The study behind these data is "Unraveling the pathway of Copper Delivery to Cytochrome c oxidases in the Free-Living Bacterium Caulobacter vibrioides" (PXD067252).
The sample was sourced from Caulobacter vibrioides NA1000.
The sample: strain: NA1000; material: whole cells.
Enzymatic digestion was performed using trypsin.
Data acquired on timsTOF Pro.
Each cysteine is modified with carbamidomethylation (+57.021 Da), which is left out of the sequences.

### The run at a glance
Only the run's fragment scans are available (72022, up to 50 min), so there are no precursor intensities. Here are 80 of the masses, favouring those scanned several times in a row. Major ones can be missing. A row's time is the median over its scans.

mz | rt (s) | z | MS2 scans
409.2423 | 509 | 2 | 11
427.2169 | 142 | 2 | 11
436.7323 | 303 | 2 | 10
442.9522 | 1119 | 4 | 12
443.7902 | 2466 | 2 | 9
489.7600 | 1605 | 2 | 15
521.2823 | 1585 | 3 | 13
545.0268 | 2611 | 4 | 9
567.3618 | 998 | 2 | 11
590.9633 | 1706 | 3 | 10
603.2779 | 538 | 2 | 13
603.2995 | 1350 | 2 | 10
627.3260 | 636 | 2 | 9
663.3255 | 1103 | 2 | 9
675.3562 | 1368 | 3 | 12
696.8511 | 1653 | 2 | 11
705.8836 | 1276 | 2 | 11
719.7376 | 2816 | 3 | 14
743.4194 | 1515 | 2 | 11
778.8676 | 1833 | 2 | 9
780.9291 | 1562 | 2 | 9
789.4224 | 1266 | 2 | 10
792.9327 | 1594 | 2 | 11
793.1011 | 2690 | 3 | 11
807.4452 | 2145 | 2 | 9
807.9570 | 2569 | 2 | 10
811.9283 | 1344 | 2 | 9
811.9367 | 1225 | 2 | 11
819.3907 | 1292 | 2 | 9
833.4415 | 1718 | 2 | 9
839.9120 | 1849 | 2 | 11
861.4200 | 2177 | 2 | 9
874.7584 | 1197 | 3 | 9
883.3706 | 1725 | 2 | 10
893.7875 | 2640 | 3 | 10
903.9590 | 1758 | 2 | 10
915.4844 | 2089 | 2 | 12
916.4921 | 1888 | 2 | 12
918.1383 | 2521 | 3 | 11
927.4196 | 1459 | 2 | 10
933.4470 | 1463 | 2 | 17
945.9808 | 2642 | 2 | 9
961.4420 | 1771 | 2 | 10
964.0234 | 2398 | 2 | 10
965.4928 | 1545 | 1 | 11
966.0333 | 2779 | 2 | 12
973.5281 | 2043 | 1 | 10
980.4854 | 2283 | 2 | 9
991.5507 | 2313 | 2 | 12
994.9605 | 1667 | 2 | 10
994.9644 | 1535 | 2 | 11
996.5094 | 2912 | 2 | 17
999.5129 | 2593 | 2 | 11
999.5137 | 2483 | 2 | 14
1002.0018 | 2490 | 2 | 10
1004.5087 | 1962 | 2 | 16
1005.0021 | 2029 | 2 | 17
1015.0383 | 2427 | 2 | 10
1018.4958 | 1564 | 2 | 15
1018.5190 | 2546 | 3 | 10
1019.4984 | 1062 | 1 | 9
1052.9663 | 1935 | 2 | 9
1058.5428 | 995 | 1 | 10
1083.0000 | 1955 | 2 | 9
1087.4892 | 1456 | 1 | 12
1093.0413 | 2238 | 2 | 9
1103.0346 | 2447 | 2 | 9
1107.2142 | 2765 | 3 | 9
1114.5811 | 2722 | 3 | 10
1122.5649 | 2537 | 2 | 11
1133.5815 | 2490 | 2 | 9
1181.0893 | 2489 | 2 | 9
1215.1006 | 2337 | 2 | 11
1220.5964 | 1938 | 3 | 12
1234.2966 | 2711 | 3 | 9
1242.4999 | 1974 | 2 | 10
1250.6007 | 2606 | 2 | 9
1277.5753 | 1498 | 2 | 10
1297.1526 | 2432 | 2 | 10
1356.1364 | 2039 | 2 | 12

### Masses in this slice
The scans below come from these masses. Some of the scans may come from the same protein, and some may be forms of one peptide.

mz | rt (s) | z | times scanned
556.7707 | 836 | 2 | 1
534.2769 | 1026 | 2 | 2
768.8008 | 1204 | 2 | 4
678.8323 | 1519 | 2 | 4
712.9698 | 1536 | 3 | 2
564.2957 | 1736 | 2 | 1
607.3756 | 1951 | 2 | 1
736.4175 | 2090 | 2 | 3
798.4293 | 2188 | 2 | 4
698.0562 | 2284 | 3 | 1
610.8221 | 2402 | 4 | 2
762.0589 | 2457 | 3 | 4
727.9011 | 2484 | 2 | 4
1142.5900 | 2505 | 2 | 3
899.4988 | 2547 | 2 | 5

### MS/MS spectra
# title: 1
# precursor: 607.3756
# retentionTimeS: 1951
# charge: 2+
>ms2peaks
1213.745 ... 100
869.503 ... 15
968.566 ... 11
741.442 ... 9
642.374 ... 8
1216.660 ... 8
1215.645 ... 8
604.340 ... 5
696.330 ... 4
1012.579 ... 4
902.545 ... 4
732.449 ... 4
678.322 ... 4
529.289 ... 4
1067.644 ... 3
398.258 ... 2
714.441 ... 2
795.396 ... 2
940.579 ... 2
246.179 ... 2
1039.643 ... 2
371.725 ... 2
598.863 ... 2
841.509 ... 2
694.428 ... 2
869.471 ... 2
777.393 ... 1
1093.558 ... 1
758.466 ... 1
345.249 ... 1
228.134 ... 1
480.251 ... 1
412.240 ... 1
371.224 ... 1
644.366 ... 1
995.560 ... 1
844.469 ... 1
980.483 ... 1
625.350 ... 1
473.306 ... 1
Shortlist:
1. RQIMLVQVVK (confident)
Source protein: Ribonuclease E (rne, A0A0H3CAR6)
Assigned peaks: {"y2+": 246.179, "y3+": 345.249, "b6++": 371.224, "y4+": 473.306, "b4+": 529.289, "prec-NH3++": 598.863, "b5-NH3+": 625.350, "b5+": 642.374, "b6+": 741.442, "a7+": 841.509, "b7+": 869.503, "a8+": 940.579, "b8+": 968.566, "a9+": 1039.643, "b9+": 1067.644, "prec+": 1213.745}

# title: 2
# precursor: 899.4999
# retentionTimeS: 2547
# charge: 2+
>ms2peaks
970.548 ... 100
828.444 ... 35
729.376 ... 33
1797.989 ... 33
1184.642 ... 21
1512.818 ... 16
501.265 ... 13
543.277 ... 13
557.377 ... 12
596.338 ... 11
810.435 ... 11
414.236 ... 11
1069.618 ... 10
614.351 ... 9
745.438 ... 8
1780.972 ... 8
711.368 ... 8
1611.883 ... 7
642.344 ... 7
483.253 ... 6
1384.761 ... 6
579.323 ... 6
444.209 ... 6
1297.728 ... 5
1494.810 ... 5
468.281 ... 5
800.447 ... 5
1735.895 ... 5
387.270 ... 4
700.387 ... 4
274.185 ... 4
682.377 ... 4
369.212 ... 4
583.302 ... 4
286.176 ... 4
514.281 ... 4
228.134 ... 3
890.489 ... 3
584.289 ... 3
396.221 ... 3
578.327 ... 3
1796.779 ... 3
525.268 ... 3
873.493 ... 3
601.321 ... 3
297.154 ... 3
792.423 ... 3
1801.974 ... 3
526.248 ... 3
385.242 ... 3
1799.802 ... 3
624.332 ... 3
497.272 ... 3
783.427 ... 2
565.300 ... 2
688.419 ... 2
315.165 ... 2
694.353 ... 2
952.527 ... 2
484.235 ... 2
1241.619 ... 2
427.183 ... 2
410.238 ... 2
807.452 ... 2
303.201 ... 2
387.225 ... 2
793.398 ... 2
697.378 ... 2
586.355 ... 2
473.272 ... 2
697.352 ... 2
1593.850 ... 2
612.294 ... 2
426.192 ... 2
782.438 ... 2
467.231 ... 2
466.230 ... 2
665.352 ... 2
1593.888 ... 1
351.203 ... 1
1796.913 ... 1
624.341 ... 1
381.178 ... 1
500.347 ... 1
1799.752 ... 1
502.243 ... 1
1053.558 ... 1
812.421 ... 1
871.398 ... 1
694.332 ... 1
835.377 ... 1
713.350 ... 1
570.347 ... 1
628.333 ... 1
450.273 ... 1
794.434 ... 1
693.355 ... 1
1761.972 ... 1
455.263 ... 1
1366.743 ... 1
Shortlist:
1. SVVQSLDVPQGMGLIVR (confident)
Source protein: Ribonuclease E (rne, A0A0H3CAR6)
Assigned peaks: {"int(VQ)": 228.134, "y2+": 274.185, "b3+": 286.176, "int(VQS-H2O)": 297.154, "int(VQS)": 315.165, "y3+": 387.270, "b4-H2O+": 396.221, "b4+": 414.236, "int(QSLD)": 444.209, "a5+": 473.272, "b5-H2O+": 483.253, "b5-NH3+": 484.235, "b5+": 501.265, "y5+": 557.377, "int(PQGMGL)": 584.289, "a6+": 586.355, "b6-H2O+": 596.338, "b6+": 614.351, "y6+": 688.419, "b7-H2O+": 711.368, "b7+": 729.376, "y7+": 745.438, "a8+": 800.447, "b8-H2O+": 810.435, "b8+": 828.444, "y8+": 873.493, "prec-H2O++": 890.489, "y9+": 970.548, "b10+": 1053.558, "y10+": 1069.618, "y11+": 1184.642, "b12+": 1241.619, "y12+": 1297.728, "y13-H2O+": 1366.743, "y13+": 1384.761, "y14-H2O+": 1494.810, "y14+": 1512.818, "y15-H2O+": 1593.888, "y15+": 1611.883, "prec+": 1797.989}

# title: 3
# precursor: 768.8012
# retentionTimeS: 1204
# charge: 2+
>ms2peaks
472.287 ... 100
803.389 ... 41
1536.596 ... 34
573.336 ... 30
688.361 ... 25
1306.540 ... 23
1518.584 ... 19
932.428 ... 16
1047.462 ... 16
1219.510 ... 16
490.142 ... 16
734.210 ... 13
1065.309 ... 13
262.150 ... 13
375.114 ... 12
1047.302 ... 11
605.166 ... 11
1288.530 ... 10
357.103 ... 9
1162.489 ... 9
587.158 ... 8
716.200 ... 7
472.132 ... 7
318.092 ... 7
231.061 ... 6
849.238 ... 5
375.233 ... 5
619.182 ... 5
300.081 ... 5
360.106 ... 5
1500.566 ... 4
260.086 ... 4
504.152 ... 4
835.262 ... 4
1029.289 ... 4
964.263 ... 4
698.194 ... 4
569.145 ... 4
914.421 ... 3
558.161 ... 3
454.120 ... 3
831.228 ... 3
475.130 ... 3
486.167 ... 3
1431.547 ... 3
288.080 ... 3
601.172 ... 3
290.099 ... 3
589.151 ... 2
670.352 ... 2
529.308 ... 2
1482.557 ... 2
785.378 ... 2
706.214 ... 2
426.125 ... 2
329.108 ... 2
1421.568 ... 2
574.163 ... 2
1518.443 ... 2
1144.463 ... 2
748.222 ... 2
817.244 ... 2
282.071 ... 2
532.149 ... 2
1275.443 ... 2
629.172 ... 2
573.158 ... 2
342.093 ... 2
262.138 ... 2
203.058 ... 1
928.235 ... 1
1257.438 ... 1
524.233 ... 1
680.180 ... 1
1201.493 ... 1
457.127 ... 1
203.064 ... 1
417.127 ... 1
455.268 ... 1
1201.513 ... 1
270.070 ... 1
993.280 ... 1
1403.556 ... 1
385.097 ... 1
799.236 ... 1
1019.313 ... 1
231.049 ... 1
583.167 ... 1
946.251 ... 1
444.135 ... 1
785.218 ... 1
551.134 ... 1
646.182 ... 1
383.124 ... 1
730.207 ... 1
Shortlist:
1. DDSGDDEDDTPISR (confident)
Source protein: Ribonuclease E (rne, A0A0H3CAR6)
Assigned peaks: {"a2+": 203.064, "b2+": 231.061, "int(DSG)": 260.086, "y2+": 262.150, "int(GDD)": 288.080, "a3+": 290.099, "b3-H2O+": 300.081, "b3+": 318.092, "int(DDE-H2O)": 342.093, "b4-H2O+": 357.103, "int(DDE)": 360.106, "b4+": 375.114, "y3+": 375.233, "int(GDDE)": 417.127, "b5-H2O+": 472.132, "y4+": 472.287, "int(DDED)": 475.130, "b5+": 490.142, "y9++": 524.233, "y5+": 573.336, "b6-H2O+": 587.158, "b6+": 605.166, "y6-H2O+": 670.352, "y6+": 688.361, "a7+": 706.214, "b7-H2O+": 716.200, "b7+": 734.210, "y7-H2O+": 785.378, "y7+": 803.389, "b8-H2O+": 831.228, "b8+": 849.238, "y8-H2O+": 914.421, "y8+": 932.428, "b9-H2O+": 946.251, "b9+": 964.263, "b10-H2O+": 1047.302, "y9+": 1047.462, "b10+": 1065.309, "y10-H2O+": 1144.463, "y10+": 1162.489, "y11-H2O+": 1201.493, "y11+": 1219.510, "b12-H2O+": 1257.438, "b12+": 1275.443, "y12-H2O+": 1288.530, "y12+": 1306.540, "y13-H2O+": 1403.556, "y13+": 1421.568, "prec+": 1536.596}

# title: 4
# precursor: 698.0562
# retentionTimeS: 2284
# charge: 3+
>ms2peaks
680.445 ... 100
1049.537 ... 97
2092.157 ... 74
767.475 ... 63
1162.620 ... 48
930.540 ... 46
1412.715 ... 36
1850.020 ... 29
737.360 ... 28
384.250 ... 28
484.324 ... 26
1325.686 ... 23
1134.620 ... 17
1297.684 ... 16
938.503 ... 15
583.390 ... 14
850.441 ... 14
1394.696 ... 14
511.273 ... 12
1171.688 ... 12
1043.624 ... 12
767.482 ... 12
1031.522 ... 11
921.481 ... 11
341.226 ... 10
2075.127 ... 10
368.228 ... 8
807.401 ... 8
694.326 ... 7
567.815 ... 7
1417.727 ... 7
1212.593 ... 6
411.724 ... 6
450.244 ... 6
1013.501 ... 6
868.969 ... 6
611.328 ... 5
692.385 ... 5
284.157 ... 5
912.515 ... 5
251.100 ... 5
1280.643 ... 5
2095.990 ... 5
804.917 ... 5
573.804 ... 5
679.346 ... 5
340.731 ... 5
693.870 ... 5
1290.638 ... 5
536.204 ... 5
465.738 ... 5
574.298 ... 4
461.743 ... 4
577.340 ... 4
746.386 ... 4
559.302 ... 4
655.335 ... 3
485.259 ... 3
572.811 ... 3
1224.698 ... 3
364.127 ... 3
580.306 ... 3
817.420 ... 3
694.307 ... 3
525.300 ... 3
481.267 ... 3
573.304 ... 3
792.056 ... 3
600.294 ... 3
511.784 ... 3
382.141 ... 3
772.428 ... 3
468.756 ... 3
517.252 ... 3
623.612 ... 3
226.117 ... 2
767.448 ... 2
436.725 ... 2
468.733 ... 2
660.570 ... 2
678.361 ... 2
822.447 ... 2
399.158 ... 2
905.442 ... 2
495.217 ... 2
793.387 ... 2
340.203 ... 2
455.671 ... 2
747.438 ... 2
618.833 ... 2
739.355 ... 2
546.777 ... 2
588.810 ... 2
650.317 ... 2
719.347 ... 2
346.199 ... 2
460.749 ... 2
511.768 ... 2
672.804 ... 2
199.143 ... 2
Shortlist:
1. NKIEDHLAQIYSPVVPLR (confident)
Source protein: Ribonuclease E (rne, A0A0H3CAR6)
Assigned peaks: {"int(VV)": 199.143, "b2-NH3+": 226.117, "int(YS)": 251.100, "y3-NH3+": 368.228, "int(HLAQ)": 450.244, "y4+": 484.324, "int(IEDH)": 495.217, "b10-H2O++": 572.811, "b10-NH3++": 573.304, "y10-H2O++": 577.340, "y5+": 583.390, "b5+": 600.294, "y6+": 680.445, "prec-NH3+++": 692.385, "b6-H2O+": 719.347, "b6+": 737.360, "b13-H2O++": 746.386, "y7+": 767.475, "b14++": 804.917, "a7+": 822.447, "b7+": 850.441, "y15++": 868.969, "b8+": 921.481, "y8+": 930.540, "b9-H2O+": 1031.522, "y9+": 1043.624, "b9+": 1049.537, "a10+": 1134.620, "b10+": 1162.620, "y10+": 1171.688, "y11-H2O+": 1224.698, "a11+": 1297.684, "b11+": 1325.686, "b12-H2O+": 1394.696, "b12+": 1412.715, "y16+": 1850.020, "prec+": 2092.157}

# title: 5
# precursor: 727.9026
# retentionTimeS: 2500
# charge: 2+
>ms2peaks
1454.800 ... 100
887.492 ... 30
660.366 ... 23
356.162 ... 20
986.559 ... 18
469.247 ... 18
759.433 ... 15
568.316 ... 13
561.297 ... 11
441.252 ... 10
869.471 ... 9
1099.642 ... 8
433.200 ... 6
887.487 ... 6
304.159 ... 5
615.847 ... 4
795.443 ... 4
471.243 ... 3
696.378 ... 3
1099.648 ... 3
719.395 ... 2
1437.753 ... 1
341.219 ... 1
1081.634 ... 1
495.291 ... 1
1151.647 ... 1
Shortlist:
1. (pyro)-QIMLVQVVKEER (confident)
Source protein: Ribonuclease E (rne, A0A0H3CAR6)
Assigned peaks: {"y2+": 304.159, "int(LVQ)": 341.219, "b3+": 356.162, "y3+": 433.200, "a4+": 441.252, "b4+": 469.247, "y4+": 561.297, "b5+": 568.316, "y10++": 615.847, "y5+": 660.366, "b6+": 696.378, "prec-NH3++": 719.395, "y6+": 759.433, "b7+": 795.443, "y7+": 887.492, "y8+": 986.559, "y9-H2O+": 1081.634, "y9+": 1099.648, "b10+": 1151.647, "prec+": 1454.800}

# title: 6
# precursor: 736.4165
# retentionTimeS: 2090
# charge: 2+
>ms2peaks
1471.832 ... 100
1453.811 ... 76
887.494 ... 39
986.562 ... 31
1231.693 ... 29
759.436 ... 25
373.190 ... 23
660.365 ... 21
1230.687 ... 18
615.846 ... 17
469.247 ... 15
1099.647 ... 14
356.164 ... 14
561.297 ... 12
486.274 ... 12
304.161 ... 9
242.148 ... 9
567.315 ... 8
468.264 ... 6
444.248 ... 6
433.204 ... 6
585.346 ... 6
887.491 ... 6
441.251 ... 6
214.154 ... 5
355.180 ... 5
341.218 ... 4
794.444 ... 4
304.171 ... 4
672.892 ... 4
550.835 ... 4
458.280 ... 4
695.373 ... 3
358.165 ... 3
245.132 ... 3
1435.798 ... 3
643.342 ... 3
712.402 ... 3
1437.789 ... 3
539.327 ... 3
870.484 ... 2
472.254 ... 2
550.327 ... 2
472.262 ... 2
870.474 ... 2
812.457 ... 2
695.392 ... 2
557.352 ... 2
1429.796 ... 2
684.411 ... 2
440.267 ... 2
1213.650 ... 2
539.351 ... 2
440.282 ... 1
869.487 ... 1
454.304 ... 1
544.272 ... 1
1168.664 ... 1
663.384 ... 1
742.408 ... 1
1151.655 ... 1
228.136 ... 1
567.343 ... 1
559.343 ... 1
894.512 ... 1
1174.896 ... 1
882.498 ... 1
Relative to scan 5, the neutral mass is about 17.03 Da heavier. The peaks in common include scan 5's y3+, y4+, y5+, y6+, y7+, y8+, y9+ and y10++. Moved by the same mass: that scan's b3+ to 373.190, b4+ to 486.274, b5+ to 585.346, b10+ to 1168.664.
Shortlist:
1. QIMLVQVVKEER (confident)
Source protein: Ribonuclease E (rne, A0A0H3CAR6)
Assigned peaks: {"a2+": 214.154, "int(VQ)": 228.136, "b2+": 242.148, "int(IM)": 245.132, "y2+": 304.161, "int(LVQ)": 341.218, "b3-H2O+": 355.180, "b3-NH3+": 356.164, "b3+": 373.190, "y3+": 433.204, "y7++": 444.248, "a4+": 458.280, "b4-H2O+": 468.264, "b4-NH3+": 469.247, "int(MLVQ)": 472.254, "b4+": 486.274, "y4-NH3+": 544.272, "y9++": 550.327, "y4+": 561.297, "b5+": 585.346, "y10++": 615.846, "y5-NH3+": 643.342, "y5+": 660.365, "y11-H2O++": 663.384, "b6-H2O+": 695.392, "y6-NH3+": 742.408, "y6+": 759.436, "y7-H2O+": 869.487, "y7-NH3+": 870.474, "y7+": 887.494, "b8-NH3+": 894.512, "y8+": 986.562, "y9+": 1099.647, "b10-NH3+": 1151.655, "b10+": 1168.664, "y10-NH3+": 1213.650, "y10+": 1230.687, "prec+": 1471.832}

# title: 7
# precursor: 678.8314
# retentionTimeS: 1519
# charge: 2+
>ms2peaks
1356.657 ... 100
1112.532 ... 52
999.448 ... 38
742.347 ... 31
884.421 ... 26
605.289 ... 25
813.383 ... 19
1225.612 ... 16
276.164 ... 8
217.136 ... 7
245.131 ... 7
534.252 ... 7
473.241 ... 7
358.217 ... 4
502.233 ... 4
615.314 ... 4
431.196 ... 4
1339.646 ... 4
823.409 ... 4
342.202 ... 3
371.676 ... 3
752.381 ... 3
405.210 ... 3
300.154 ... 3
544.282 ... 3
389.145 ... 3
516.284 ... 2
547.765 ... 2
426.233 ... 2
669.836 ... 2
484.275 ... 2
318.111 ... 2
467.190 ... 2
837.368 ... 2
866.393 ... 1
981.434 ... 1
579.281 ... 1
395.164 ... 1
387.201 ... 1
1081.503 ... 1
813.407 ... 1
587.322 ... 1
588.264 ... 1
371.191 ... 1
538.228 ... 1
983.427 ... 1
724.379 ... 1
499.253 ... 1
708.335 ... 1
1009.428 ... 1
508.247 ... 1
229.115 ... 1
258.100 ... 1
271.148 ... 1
Shortlist:
1. MLIDAAHAEETR (confident)
Source protein: Ribonuclease E (rne, A0A0H3CAR6)
Assigned peaks: {"a2+": 217.136, "b2+": 245.131, "y2+": 276.164, "int(IDA)": 300.154, "int(LID)": 342.202, "b3+": 358.217, "int(IDAA)": 371.191, "y6++": 371.676, "y3-H2O+": 387.201, "int(DAAH)": 395.164, "y3+": 405.210, "int(HAEE)": 467.190, "b4+": 473.241, "a5+": 516.284, "y4+": 534.252, "b5+": 544.282, "y10-H2O++": 547.765, "a6+": 587.322, "y5-NH3+": 588.264, "y5+": 605.289, "b6+": 615.314, "prec-H2O++": 669.836, "a7+": 724.379, "y6+": 742.347, "b7+": 752.381, "y7+": 813.383, "b8+": 823.409, "y8+": 884.421, "y9-H2O+": 981.434, "y9+": 999.448, "b10+": 1081.503, "y10+": 1112.532, "y11+": 1225.612, "prec+": 1356.657}

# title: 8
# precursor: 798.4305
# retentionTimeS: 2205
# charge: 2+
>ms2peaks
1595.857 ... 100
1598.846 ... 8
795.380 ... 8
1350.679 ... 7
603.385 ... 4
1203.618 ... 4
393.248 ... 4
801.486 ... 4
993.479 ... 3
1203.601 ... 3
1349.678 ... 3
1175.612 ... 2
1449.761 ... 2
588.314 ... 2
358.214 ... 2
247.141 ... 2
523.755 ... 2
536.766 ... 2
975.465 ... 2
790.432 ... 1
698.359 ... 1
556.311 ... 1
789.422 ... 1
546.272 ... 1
Shortlist:
1. VFNYRDPTPLFVK (confident)
Source protein: Ribonuclease E (rne, A0A0H3CAR6)
Assigned peaks: {"b2+": 247.141, "int(PLF)": 358.214, "y3+": 393.248, "b9-H2O++": 536.766, "int(PTPLF)": 556.311, "y5+": 603.385, "prec-H2O++": 789.422, "b6+": 795.380, "y7+": 801.486, "b8-H2O+": 975.465, "b8+": 993.479, "a10+": 1175.612, "b10+": 1203.618, "b11+": 1350.679, "b12+": 1449.761, "prec+": 1595.857}

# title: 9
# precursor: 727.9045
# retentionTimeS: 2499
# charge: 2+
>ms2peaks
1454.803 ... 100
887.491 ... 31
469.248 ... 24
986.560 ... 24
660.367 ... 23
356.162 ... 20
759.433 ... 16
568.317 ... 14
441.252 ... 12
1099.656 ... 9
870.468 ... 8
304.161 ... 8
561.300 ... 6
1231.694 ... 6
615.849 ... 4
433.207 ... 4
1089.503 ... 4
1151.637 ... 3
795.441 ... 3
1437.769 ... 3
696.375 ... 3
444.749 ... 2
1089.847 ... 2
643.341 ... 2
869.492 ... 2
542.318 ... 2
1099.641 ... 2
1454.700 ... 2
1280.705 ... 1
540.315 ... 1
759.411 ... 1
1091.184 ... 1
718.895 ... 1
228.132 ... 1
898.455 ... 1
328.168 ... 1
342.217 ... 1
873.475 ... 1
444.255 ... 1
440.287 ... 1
The same precursor as scan 5 and at about the same time. Shared peaks include scan 5's y3+, y4+, y5+, y6+, y7+, y8+, y9+ and y10++.
Shortlist:
1. (pyro)-QIMLVQVVKEER (confident)
Source protein: Ribonuclease E (rne, A0A0H3CAR6)
Assigned peaks: {"int(VQ)": 228.132, "y2+": 304.161, "a3+": 328.168, "b3+": 356.162, "y3+": 433.207, "int(LVQV)": 440.287, "a4+": 441.252, "y7++": 444.255, "b4+": 469.248, "y4+": 561.300, "b5+": 568.317, "y10++": 615.849, "y5-NH3+": 643.341, "y5+": 660.367, "b6+": 696.375, "prec-H2O++": 718.895, "y6+": 759.433, "b7+": 795.441, "y7-H2O+": 869.492, "y7-NH3+": 870.468, "y7+": 887.491, "y8+": 986.560, "y9+": 1099.641, "b10+": 1151.637, "b11+": 1280.705, "prec+": 1454.803}

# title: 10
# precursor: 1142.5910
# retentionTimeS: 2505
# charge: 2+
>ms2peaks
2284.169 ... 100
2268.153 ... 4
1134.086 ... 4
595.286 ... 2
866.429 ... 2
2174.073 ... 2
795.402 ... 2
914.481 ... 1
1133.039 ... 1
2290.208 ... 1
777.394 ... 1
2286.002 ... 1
Shortlist:
1. ENTLHSIAPALIYEEEDLVK (possible)
Source protein: Ribonuclease E (rne, A0A0H3CAR6), if the peptide is right
Assigned peaks: {"b5+": 595.286, "b7-H2O+": 777.394, "b7+": 795.402, "b8+": 866.429, "prec-NH3++": 1134.086, "prec+": 2284.169}

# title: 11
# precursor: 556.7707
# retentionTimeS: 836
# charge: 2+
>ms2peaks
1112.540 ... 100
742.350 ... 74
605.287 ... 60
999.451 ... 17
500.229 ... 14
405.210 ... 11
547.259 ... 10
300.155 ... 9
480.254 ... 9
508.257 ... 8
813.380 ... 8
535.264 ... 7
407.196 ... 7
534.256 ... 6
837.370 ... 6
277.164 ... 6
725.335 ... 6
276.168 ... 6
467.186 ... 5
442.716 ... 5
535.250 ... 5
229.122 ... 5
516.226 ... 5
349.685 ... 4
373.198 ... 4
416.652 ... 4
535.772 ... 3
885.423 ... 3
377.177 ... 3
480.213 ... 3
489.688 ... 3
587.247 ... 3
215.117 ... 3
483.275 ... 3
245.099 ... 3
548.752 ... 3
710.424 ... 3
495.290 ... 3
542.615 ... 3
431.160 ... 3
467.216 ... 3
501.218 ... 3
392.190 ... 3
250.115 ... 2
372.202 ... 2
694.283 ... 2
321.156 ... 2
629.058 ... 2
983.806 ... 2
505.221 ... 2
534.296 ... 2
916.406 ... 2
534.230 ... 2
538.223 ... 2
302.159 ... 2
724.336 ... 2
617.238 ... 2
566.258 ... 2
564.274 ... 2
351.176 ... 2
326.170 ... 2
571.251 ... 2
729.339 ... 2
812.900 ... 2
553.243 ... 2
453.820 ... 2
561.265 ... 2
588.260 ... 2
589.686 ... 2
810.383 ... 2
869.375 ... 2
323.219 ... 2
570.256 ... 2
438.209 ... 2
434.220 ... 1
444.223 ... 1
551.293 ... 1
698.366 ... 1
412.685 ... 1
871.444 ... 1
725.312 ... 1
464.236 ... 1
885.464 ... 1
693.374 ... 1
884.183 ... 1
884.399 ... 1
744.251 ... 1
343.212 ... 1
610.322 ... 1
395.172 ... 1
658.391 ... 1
Against scan 7, the neutral mass is about 244.12 Da lighter. The peaks in common include that scan's y2+, y3+, y4+, y5+, y6+, y7+ and y9+. Shifted by that mass: scan 7's b4+ to 229.122 (b2+ here), b5+ to 300.155 (b3+ here), b7+ to 508.257 (b5+ here), b10+ to 837.370 (b8+ here).
Shortlist:
1. IDAAHAEETR (confident)
Source protein: Ribonuclease E (rne, A0A0H3CAR6)
Assigned peaks: {"b2+": 229.122, "y2+": 276.168, "b3+": 300.155, "int(AAHA)": 351.176, "y3+": 405.210, "y7++": 407.196, "y8++": 442.716, "int(HAEE)": 467.186, "a5+": 480.254, "y9++": 500.229, "b5+": 508.257, "y4+": 534.256, "y5-NH3+": 588.260, "y5+": 605.287, "y6-H2O+": 724.336, "y6-NH3+": 725.312, "y6+": 742.350, "y7+": 813.380, "b8+": 837.370, "y9+": 999.451, "prec+": 1112.540}

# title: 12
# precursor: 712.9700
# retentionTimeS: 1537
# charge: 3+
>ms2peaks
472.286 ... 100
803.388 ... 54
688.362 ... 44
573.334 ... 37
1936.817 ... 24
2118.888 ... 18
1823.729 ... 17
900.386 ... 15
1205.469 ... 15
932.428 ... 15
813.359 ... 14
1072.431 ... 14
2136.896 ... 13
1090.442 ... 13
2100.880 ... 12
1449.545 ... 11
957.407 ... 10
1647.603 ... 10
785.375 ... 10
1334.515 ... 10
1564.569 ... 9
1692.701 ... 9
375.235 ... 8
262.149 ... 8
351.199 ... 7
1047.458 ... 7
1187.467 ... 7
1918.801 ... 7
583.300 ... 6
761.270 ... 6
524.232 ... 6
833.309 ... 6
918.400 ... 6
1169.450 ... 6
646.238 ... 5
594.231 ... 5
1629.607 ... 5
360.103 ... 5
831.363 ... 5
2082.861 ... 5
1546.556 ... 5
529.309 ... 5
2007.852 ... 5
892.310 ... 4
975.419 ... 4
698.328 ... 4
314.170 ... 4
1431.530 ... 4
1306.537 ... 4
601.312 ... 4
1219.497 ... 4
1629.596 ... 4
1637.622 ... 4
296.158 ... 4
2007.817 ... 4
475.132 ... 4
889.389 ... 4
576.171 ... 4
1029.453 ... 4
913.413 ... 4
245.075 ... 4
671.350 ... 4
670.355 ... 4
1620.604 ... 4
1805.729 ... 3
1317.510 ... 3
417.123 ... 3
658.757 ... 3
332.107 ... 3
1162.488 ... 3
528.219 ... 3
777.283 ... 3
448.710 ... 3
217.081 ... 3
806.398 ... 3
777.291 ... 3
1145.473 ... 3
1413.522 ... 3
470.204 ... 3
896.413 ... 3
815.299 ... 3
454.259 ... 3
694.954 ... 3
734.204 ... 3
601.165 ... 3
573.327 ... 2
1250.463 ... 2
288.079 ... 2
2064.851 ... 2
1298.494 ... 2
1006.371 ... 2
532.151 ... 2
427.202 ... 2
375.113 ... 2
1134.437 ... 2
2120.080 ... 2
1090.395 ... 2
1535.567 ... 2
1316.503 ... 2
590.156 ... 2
Compared with scan 3, this peptide measures about 600.30 Da heavier. The peaks in common include that scan's y6+, y7+, y8+, y9+, y9++, y10+, y11+ and y12+. Shifted by that mass: that scan's b2+ to 831.363 (b7+ here), b3+ to 918.400 (b8+ here), b4+ to 975.419 (b9+ here), b5+ to 1090.442 (b10+ here), b6+ to 1205.469 (b11+ here).
Shortlist:
1. EALMRDDSGDDEDDTPISR (confident)
Source protein: Ribonuclease E (rne, A0A0H3CAR6)
Assigned peaks: {"int(DT)": 217.081, "int(DE)": 245.075, "y2+": 262.149, "b3-H2O+": 296.158, "b3+": 314.170, "int(DDT)": 332.107, "int(DDE)": 360.103, "int(DDSG)": 375.113, "y3+": 375.235, "int(GDDE)": 417.123, "b4-H2O+": 427.202, "y4+": 472.286, "int(DDED)": 475.132, "y9++": 524.232, "y5+": 573.334, "b5-H2O+": 583.300, "b11-H2O++": 594.231, "b5+": 601.312, "b12-H2O++": 658.757, "y6-H2O+": 670.355, "y6+": 688.362, "b6-H2O+": 698.328, "y7-H2O+": 785.375, "y7+": 803.388, "b7-H2O+": 813.359, "b7+": 831.363, "b15++": 833.309, "b8-H2O+": 900.386, "b8+": 918.400, "y8+": 932.428, "b9-H2O+": 957.407, "b9+": 975.419, "y9-H2O+": 1029.453, "y9+": 1047.458, "b10-H2O+": 1072.431, "b10+": 1090.442, "y10+": 1162.488, "b11-H2O+": 1187.467, "b11+": 1205.469, "y11+": 1219.497, "y12+": 1306.537, "b12-H2O+": 1316.503, "b12-H2O+ iso1": 1317.510, "b12+": 1334.515, "b13-H2O+": 1431.530, "b13+": 1449.545, "b14-H2O+": 1546.556, "b14+": 1564.569, "b15-H2O+": 1647.603, "y15+": 1692.701, "y16-H2O+": 1805.729, "y16+": 1823.729, "y17-H2O+": 1918.801, "y17+": 1936.817, "y18+": 2007.852, "prec+": 2136.896}

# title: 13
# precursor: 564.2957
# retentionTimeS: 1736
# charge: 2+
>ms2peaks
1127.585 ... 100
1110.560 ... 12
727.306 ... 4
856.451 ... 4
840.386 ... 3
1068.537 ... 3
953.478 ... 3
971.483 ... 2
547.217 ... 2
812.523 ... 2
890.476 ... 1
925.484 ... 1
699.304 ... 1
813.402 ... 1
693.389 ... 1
Shortlist:
1. RDYEYLLR (probable)
Source protein: Ribonuclease E (rne, A0A0H3CAR6)
Assigned peaks: {"b4-NH3+": 547.217, "y5+": 693.389, "a5+": 699.304, "b5+": 727.306, "b6+": 840.386, "y6+": 856.451, "b7+": 953.478, "y7+": 971.483, "prec+": 1127.585}

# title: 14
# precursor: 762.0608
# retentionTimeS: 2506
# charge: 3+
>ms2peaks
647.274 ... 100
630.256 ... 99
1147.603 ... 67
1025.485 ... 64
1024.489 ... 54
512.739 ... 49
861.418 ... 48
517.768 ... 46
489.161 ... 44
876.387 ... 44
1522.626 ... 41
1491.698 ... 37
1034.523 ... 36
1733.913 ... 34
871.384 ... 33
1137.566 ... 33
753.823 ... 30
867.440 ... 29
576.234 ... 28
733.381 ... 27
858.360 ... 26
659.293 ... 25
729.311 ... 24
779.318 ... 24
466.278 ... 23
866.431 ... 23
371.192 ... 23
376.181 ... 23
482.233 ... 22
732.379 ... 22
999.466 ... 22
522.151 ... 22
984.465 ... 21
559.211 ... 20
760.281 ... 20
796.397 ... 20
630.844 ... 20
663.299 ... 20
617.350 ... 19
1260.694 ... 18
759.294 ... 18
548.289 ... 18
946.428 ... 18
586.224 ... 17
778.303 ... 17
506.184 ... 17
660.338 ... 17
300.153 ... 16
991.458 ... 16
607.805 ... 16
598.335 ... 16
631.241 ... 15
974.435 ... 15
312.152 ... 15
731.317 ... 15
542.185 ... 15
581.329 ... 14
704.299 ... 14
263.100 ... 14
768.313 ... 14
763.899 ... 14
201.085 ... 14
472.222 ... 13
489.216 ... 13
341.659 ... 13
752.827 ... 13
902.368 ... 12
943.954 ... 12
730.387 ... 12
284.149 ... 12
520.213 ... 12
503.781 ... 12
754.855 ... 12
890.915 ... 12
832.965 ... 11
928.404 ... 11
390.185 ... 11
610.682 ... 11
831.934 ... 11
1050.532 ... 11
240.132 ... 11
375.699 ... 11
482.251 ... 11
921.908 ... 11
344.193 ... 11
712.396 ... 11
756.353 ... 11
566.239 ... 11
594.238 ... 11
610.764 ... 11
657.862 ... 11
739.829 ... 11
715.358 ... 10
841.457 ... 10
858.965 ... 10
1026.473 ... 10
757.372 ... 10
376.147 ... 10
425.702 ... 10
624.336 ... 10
Shortlist:
1. ENTLHSIAPALIYEEEDLVK (probable)
Source protein: Ribonuclease E (rne, A0A0H3CAR6)
Assigned peaks: {"int(APA)": 240.132, "b6++": 341.659, "b9++": 482.251, "y8++": 512.739, "b10++": 517.768, "b12++": 630.844, "b13++": 712.396, "y6-NH3+": 715.358, "y6+": 732.379, "y7+": 861.418, "b8+": 866.431, "y8+": 1024.489, "y8+ iso1": 1025.485, "b10+": 1034.523, "y9+": 1137.566, "b11+": 1147.603, "b12+": 1260.694}

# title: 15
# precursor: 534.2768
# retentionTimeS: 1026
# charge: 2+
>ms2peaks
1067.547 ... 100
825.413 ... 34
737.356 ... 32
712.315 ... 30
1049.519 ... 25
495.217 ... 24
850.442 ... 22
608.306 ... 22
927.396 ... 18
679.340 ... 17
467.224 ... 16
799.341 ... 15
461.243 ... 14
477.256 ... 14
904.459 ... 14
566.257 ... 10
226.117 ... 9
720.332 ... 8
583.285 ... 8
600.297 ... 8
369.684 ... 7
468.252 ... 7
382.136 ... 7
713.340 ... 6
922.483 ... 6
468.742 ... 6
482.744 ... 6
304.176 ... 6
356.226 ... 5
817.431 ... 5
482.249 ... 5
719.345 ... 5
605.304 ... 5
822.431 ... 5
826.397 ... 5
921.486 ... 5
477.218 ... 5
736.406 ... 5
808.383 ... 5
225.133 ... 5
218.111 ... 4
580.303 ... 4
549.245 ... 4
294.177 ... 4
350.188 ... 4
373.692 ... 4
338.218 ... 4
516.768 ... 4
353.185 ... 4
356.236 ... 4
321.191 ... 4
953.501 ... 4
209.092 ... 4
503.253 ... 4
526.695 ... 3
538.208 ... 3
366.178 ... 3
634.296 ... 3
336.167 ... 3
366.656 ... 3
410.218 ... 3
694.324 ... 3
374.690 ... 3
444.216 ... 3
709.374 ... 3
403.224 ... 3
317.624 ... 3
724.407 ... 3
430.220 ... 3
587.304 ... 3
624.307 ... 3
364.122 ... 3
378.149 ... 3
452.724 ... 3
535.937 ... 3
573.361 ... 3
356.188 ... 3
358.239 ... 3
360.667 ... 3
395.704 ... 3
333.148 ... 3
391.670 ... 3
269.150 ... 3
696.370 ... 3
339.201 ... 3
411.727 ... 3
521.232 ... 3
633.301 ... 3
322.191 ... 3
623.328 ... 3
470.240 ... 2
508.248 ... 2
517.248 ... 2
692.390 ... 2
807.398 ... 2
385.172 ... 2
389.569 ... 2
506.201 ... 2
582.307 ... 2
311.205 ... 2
Relative to scan 4, this peptide measures about 1024.61 Da lighter. Recurring here: that scan's b5+, b6+, b7+ and b8+. Moved by the same mass: scan 4's y16+ to 825.413 (y7+ here).
Shortlist:
1. NKIEDHLAQ (confident)
Source protein: Ribonuclease E (rne, A0A0H3CAR6)
Assigned peaks: {"y2+": 218.111, "b2-H2O+": 225.133, "b2-NH3+": 226.117, "b3-H2O+": 338.218, "b3-NH3+": 339.201, "b3+": 356.226, "b6-NH3++": 360.667, "int(EDH-H2O)": 364.122, "int(DHL)": 366.178, "int(EDH)": 382.136, "b8-NH3++": 452.724, "b8++": 461.243, "y4+": 468.252, "y8-NH3++": 468.742, "y8++": 477.256, "int(IEDH)": 495.217, "y5-NH3+": 566.257, "y5+": 583.285, "b5+": 600.297, "y6-H2O+": 694.324, "y6+": 712.315, "b6-H2O+": 719.345, "b6-NH3+": 720.332, "b6+": 737.356, "y7-H2O+": 807.398, "y7-NH3+": 808.383, "y7+": 825.413, "b7+": 850.442, "b8-NH3+": 904.459, "b8+": 921.486, "y8+": 953.501, "prec+": 1067.547}

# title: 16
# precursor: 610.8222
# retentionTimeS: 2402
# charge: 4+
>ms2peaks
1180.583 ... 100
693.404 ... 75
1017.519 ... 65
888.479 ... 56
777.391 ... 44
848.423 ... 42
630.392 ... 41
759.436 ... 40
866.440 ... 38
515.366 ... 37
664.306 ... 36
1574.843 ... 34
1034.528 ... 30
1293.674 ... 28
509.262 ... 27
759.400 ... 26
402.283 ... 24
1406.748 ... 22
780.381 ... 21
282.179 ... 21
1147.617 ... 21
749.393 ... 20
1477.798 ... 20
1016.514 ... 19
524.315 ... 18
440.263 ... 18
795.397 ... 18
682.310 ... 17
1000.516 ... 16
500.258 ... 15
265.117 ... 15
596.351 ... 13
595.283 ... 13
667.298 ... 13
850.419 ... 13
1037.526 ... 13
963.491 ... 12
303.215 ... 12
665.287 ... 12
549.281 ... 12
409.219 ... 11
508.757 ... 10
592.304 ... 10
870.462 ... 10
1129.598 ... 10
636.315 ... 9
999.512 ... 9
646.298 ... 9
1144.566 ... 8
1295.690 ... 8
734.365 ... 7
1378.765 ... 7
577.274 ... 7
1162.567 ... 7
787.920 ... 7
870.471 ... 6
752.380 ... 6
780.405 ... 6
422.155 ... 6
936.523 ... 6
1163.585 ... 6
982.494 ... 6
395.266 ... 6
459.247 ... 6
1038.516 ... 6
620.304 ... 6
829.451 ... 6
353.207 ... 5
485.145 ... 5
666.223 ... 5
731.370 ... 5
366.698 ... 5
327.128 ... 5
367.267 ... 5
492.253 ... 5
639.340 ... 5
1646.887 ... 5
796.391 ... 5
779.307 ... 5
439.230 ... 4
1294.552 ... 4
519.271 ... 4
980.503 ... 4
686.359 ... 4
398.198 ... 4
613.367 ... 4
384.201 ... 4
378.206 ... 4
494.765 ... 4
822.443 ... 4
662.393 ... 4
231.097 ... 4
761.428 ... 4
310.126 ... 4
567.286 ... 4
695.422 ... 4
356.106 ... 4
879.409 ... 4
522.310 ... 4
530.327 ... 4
Against scan 14, the neutral mass is about 156.10 Da heavier. Shared peaks include scan 14's b8+, b10+ and b11+. Moved by the same mass: that scan's y6+ to 888.479 (y7+ here), y7+ to 1017.519 (y8+ here), y8+ to 1180.583 (y9+ here), y9+ to 1293.674 (y10+ here).
Shortlist:
1. ENTLHSIAPALIYEEEDLVKR (confident)
Source protein: Ribonuclease E (rne, A0A0H3CAR6)
Assigned peaks: {"int(IAP)": 282.179, "y2+": 303.215, "b3-H2O+": 327.128, "int(PALI)": 395.266, "b7++": 398.198, "y3+": 402.283, "int(HSIA)": 409.219, "int(YEE)": 422.155, "int(TLHS)": 439.230, "y8-H2O++": 500.258, "b10-H2O++": 508.757, "y8++": 509.262, "y4+": 515.366, "a5+": 567.286, "b5-H2O+": 577.274, "b5+": 595.283, "y5-NH3+": 613.367, "y5+": 630.392, "b6-H2O+": 664.306, "b6-NH3+": 665.287, "b6+": 682.310, "y6+": 759.436, "b7-H2O+": 777.391, "y13++": 787.920, "b7+": 795.397, "b8-H2O+": 848.423, "b8+": 866.440, "y7-H2O+": 870.471, "y7+": 888.479, "b9+": 963.491, "y8-H2O+": 999.512, "b10-H2O+": 1016.514, "y8+": 1017.519, "b10+": 1034.528, "b11-H2O+": 1129.598, "b11+": 1147.617, "y9-H2O+": 1162.567, "y9+": 1180.583, "y10+": 1293.674, "y11+": 1406.748, "y12+": 1477.798, "y13+": 1574.843}
Likely also present: HNGGMGLLLSGVPGVPPAR/3 at m/z 610.33, with y4+ 440.263, y6+ 596.351, b7+ 667.298, y7+ 693.404, b8+ 780.381, y10+ 936.523, b10+ 980.503

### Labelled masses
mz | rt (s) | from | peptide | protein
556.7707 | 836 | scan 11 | IDAAHAEETR | rne
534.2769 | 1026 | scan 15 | NKIEDHLAQ | rne
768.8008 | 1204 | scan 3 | DDSGDDEDDTPISR | rne
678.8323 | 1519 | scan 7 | MLIDAAHAEETR | rne
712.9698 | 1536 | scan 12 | EALMRDDSGDDEDDTPISR | rne
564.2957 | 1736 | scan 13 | RDYEYLLR | rne
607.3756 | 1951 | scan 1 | RQIMLVQVVK | rne
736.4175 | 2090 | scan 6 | QIMLVQVVKEER | rne
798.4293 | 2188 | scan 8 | VFNYRDPTPLFVK | rne
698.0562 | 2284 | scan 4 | NKIEDHLAQIYSPVVPLR | rne
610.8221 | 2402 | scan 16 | ENTLHSIAPALIYEEEDLVKR | rne
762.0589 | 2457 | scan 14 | ENTLHSIAPALIYEEEDLVK | rne
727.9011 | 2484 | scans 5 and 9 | (pyro)-QIMLVQVVKEER | rne
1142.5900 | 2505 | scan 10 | ENTLHSIAPALIYEEEDLVK (uncertain) | rne, if the peptide is right
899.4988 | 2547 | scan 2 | SVVQSLDVPQGMGLIVR | rne

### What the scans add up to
- Scans 1, 2, 3, 4, 5, 6, 7, 8, 9, 11, 12, 13, 14, 15 and 16: 13 peptides of Ribonuclease E (rne, A0A0H3CAR6). These scans cover residues 5-16, 87-105, 154-166, 211-227, 240-247, 254-274 and 313-343 of its 898 residues. Scan 10 may belong here too.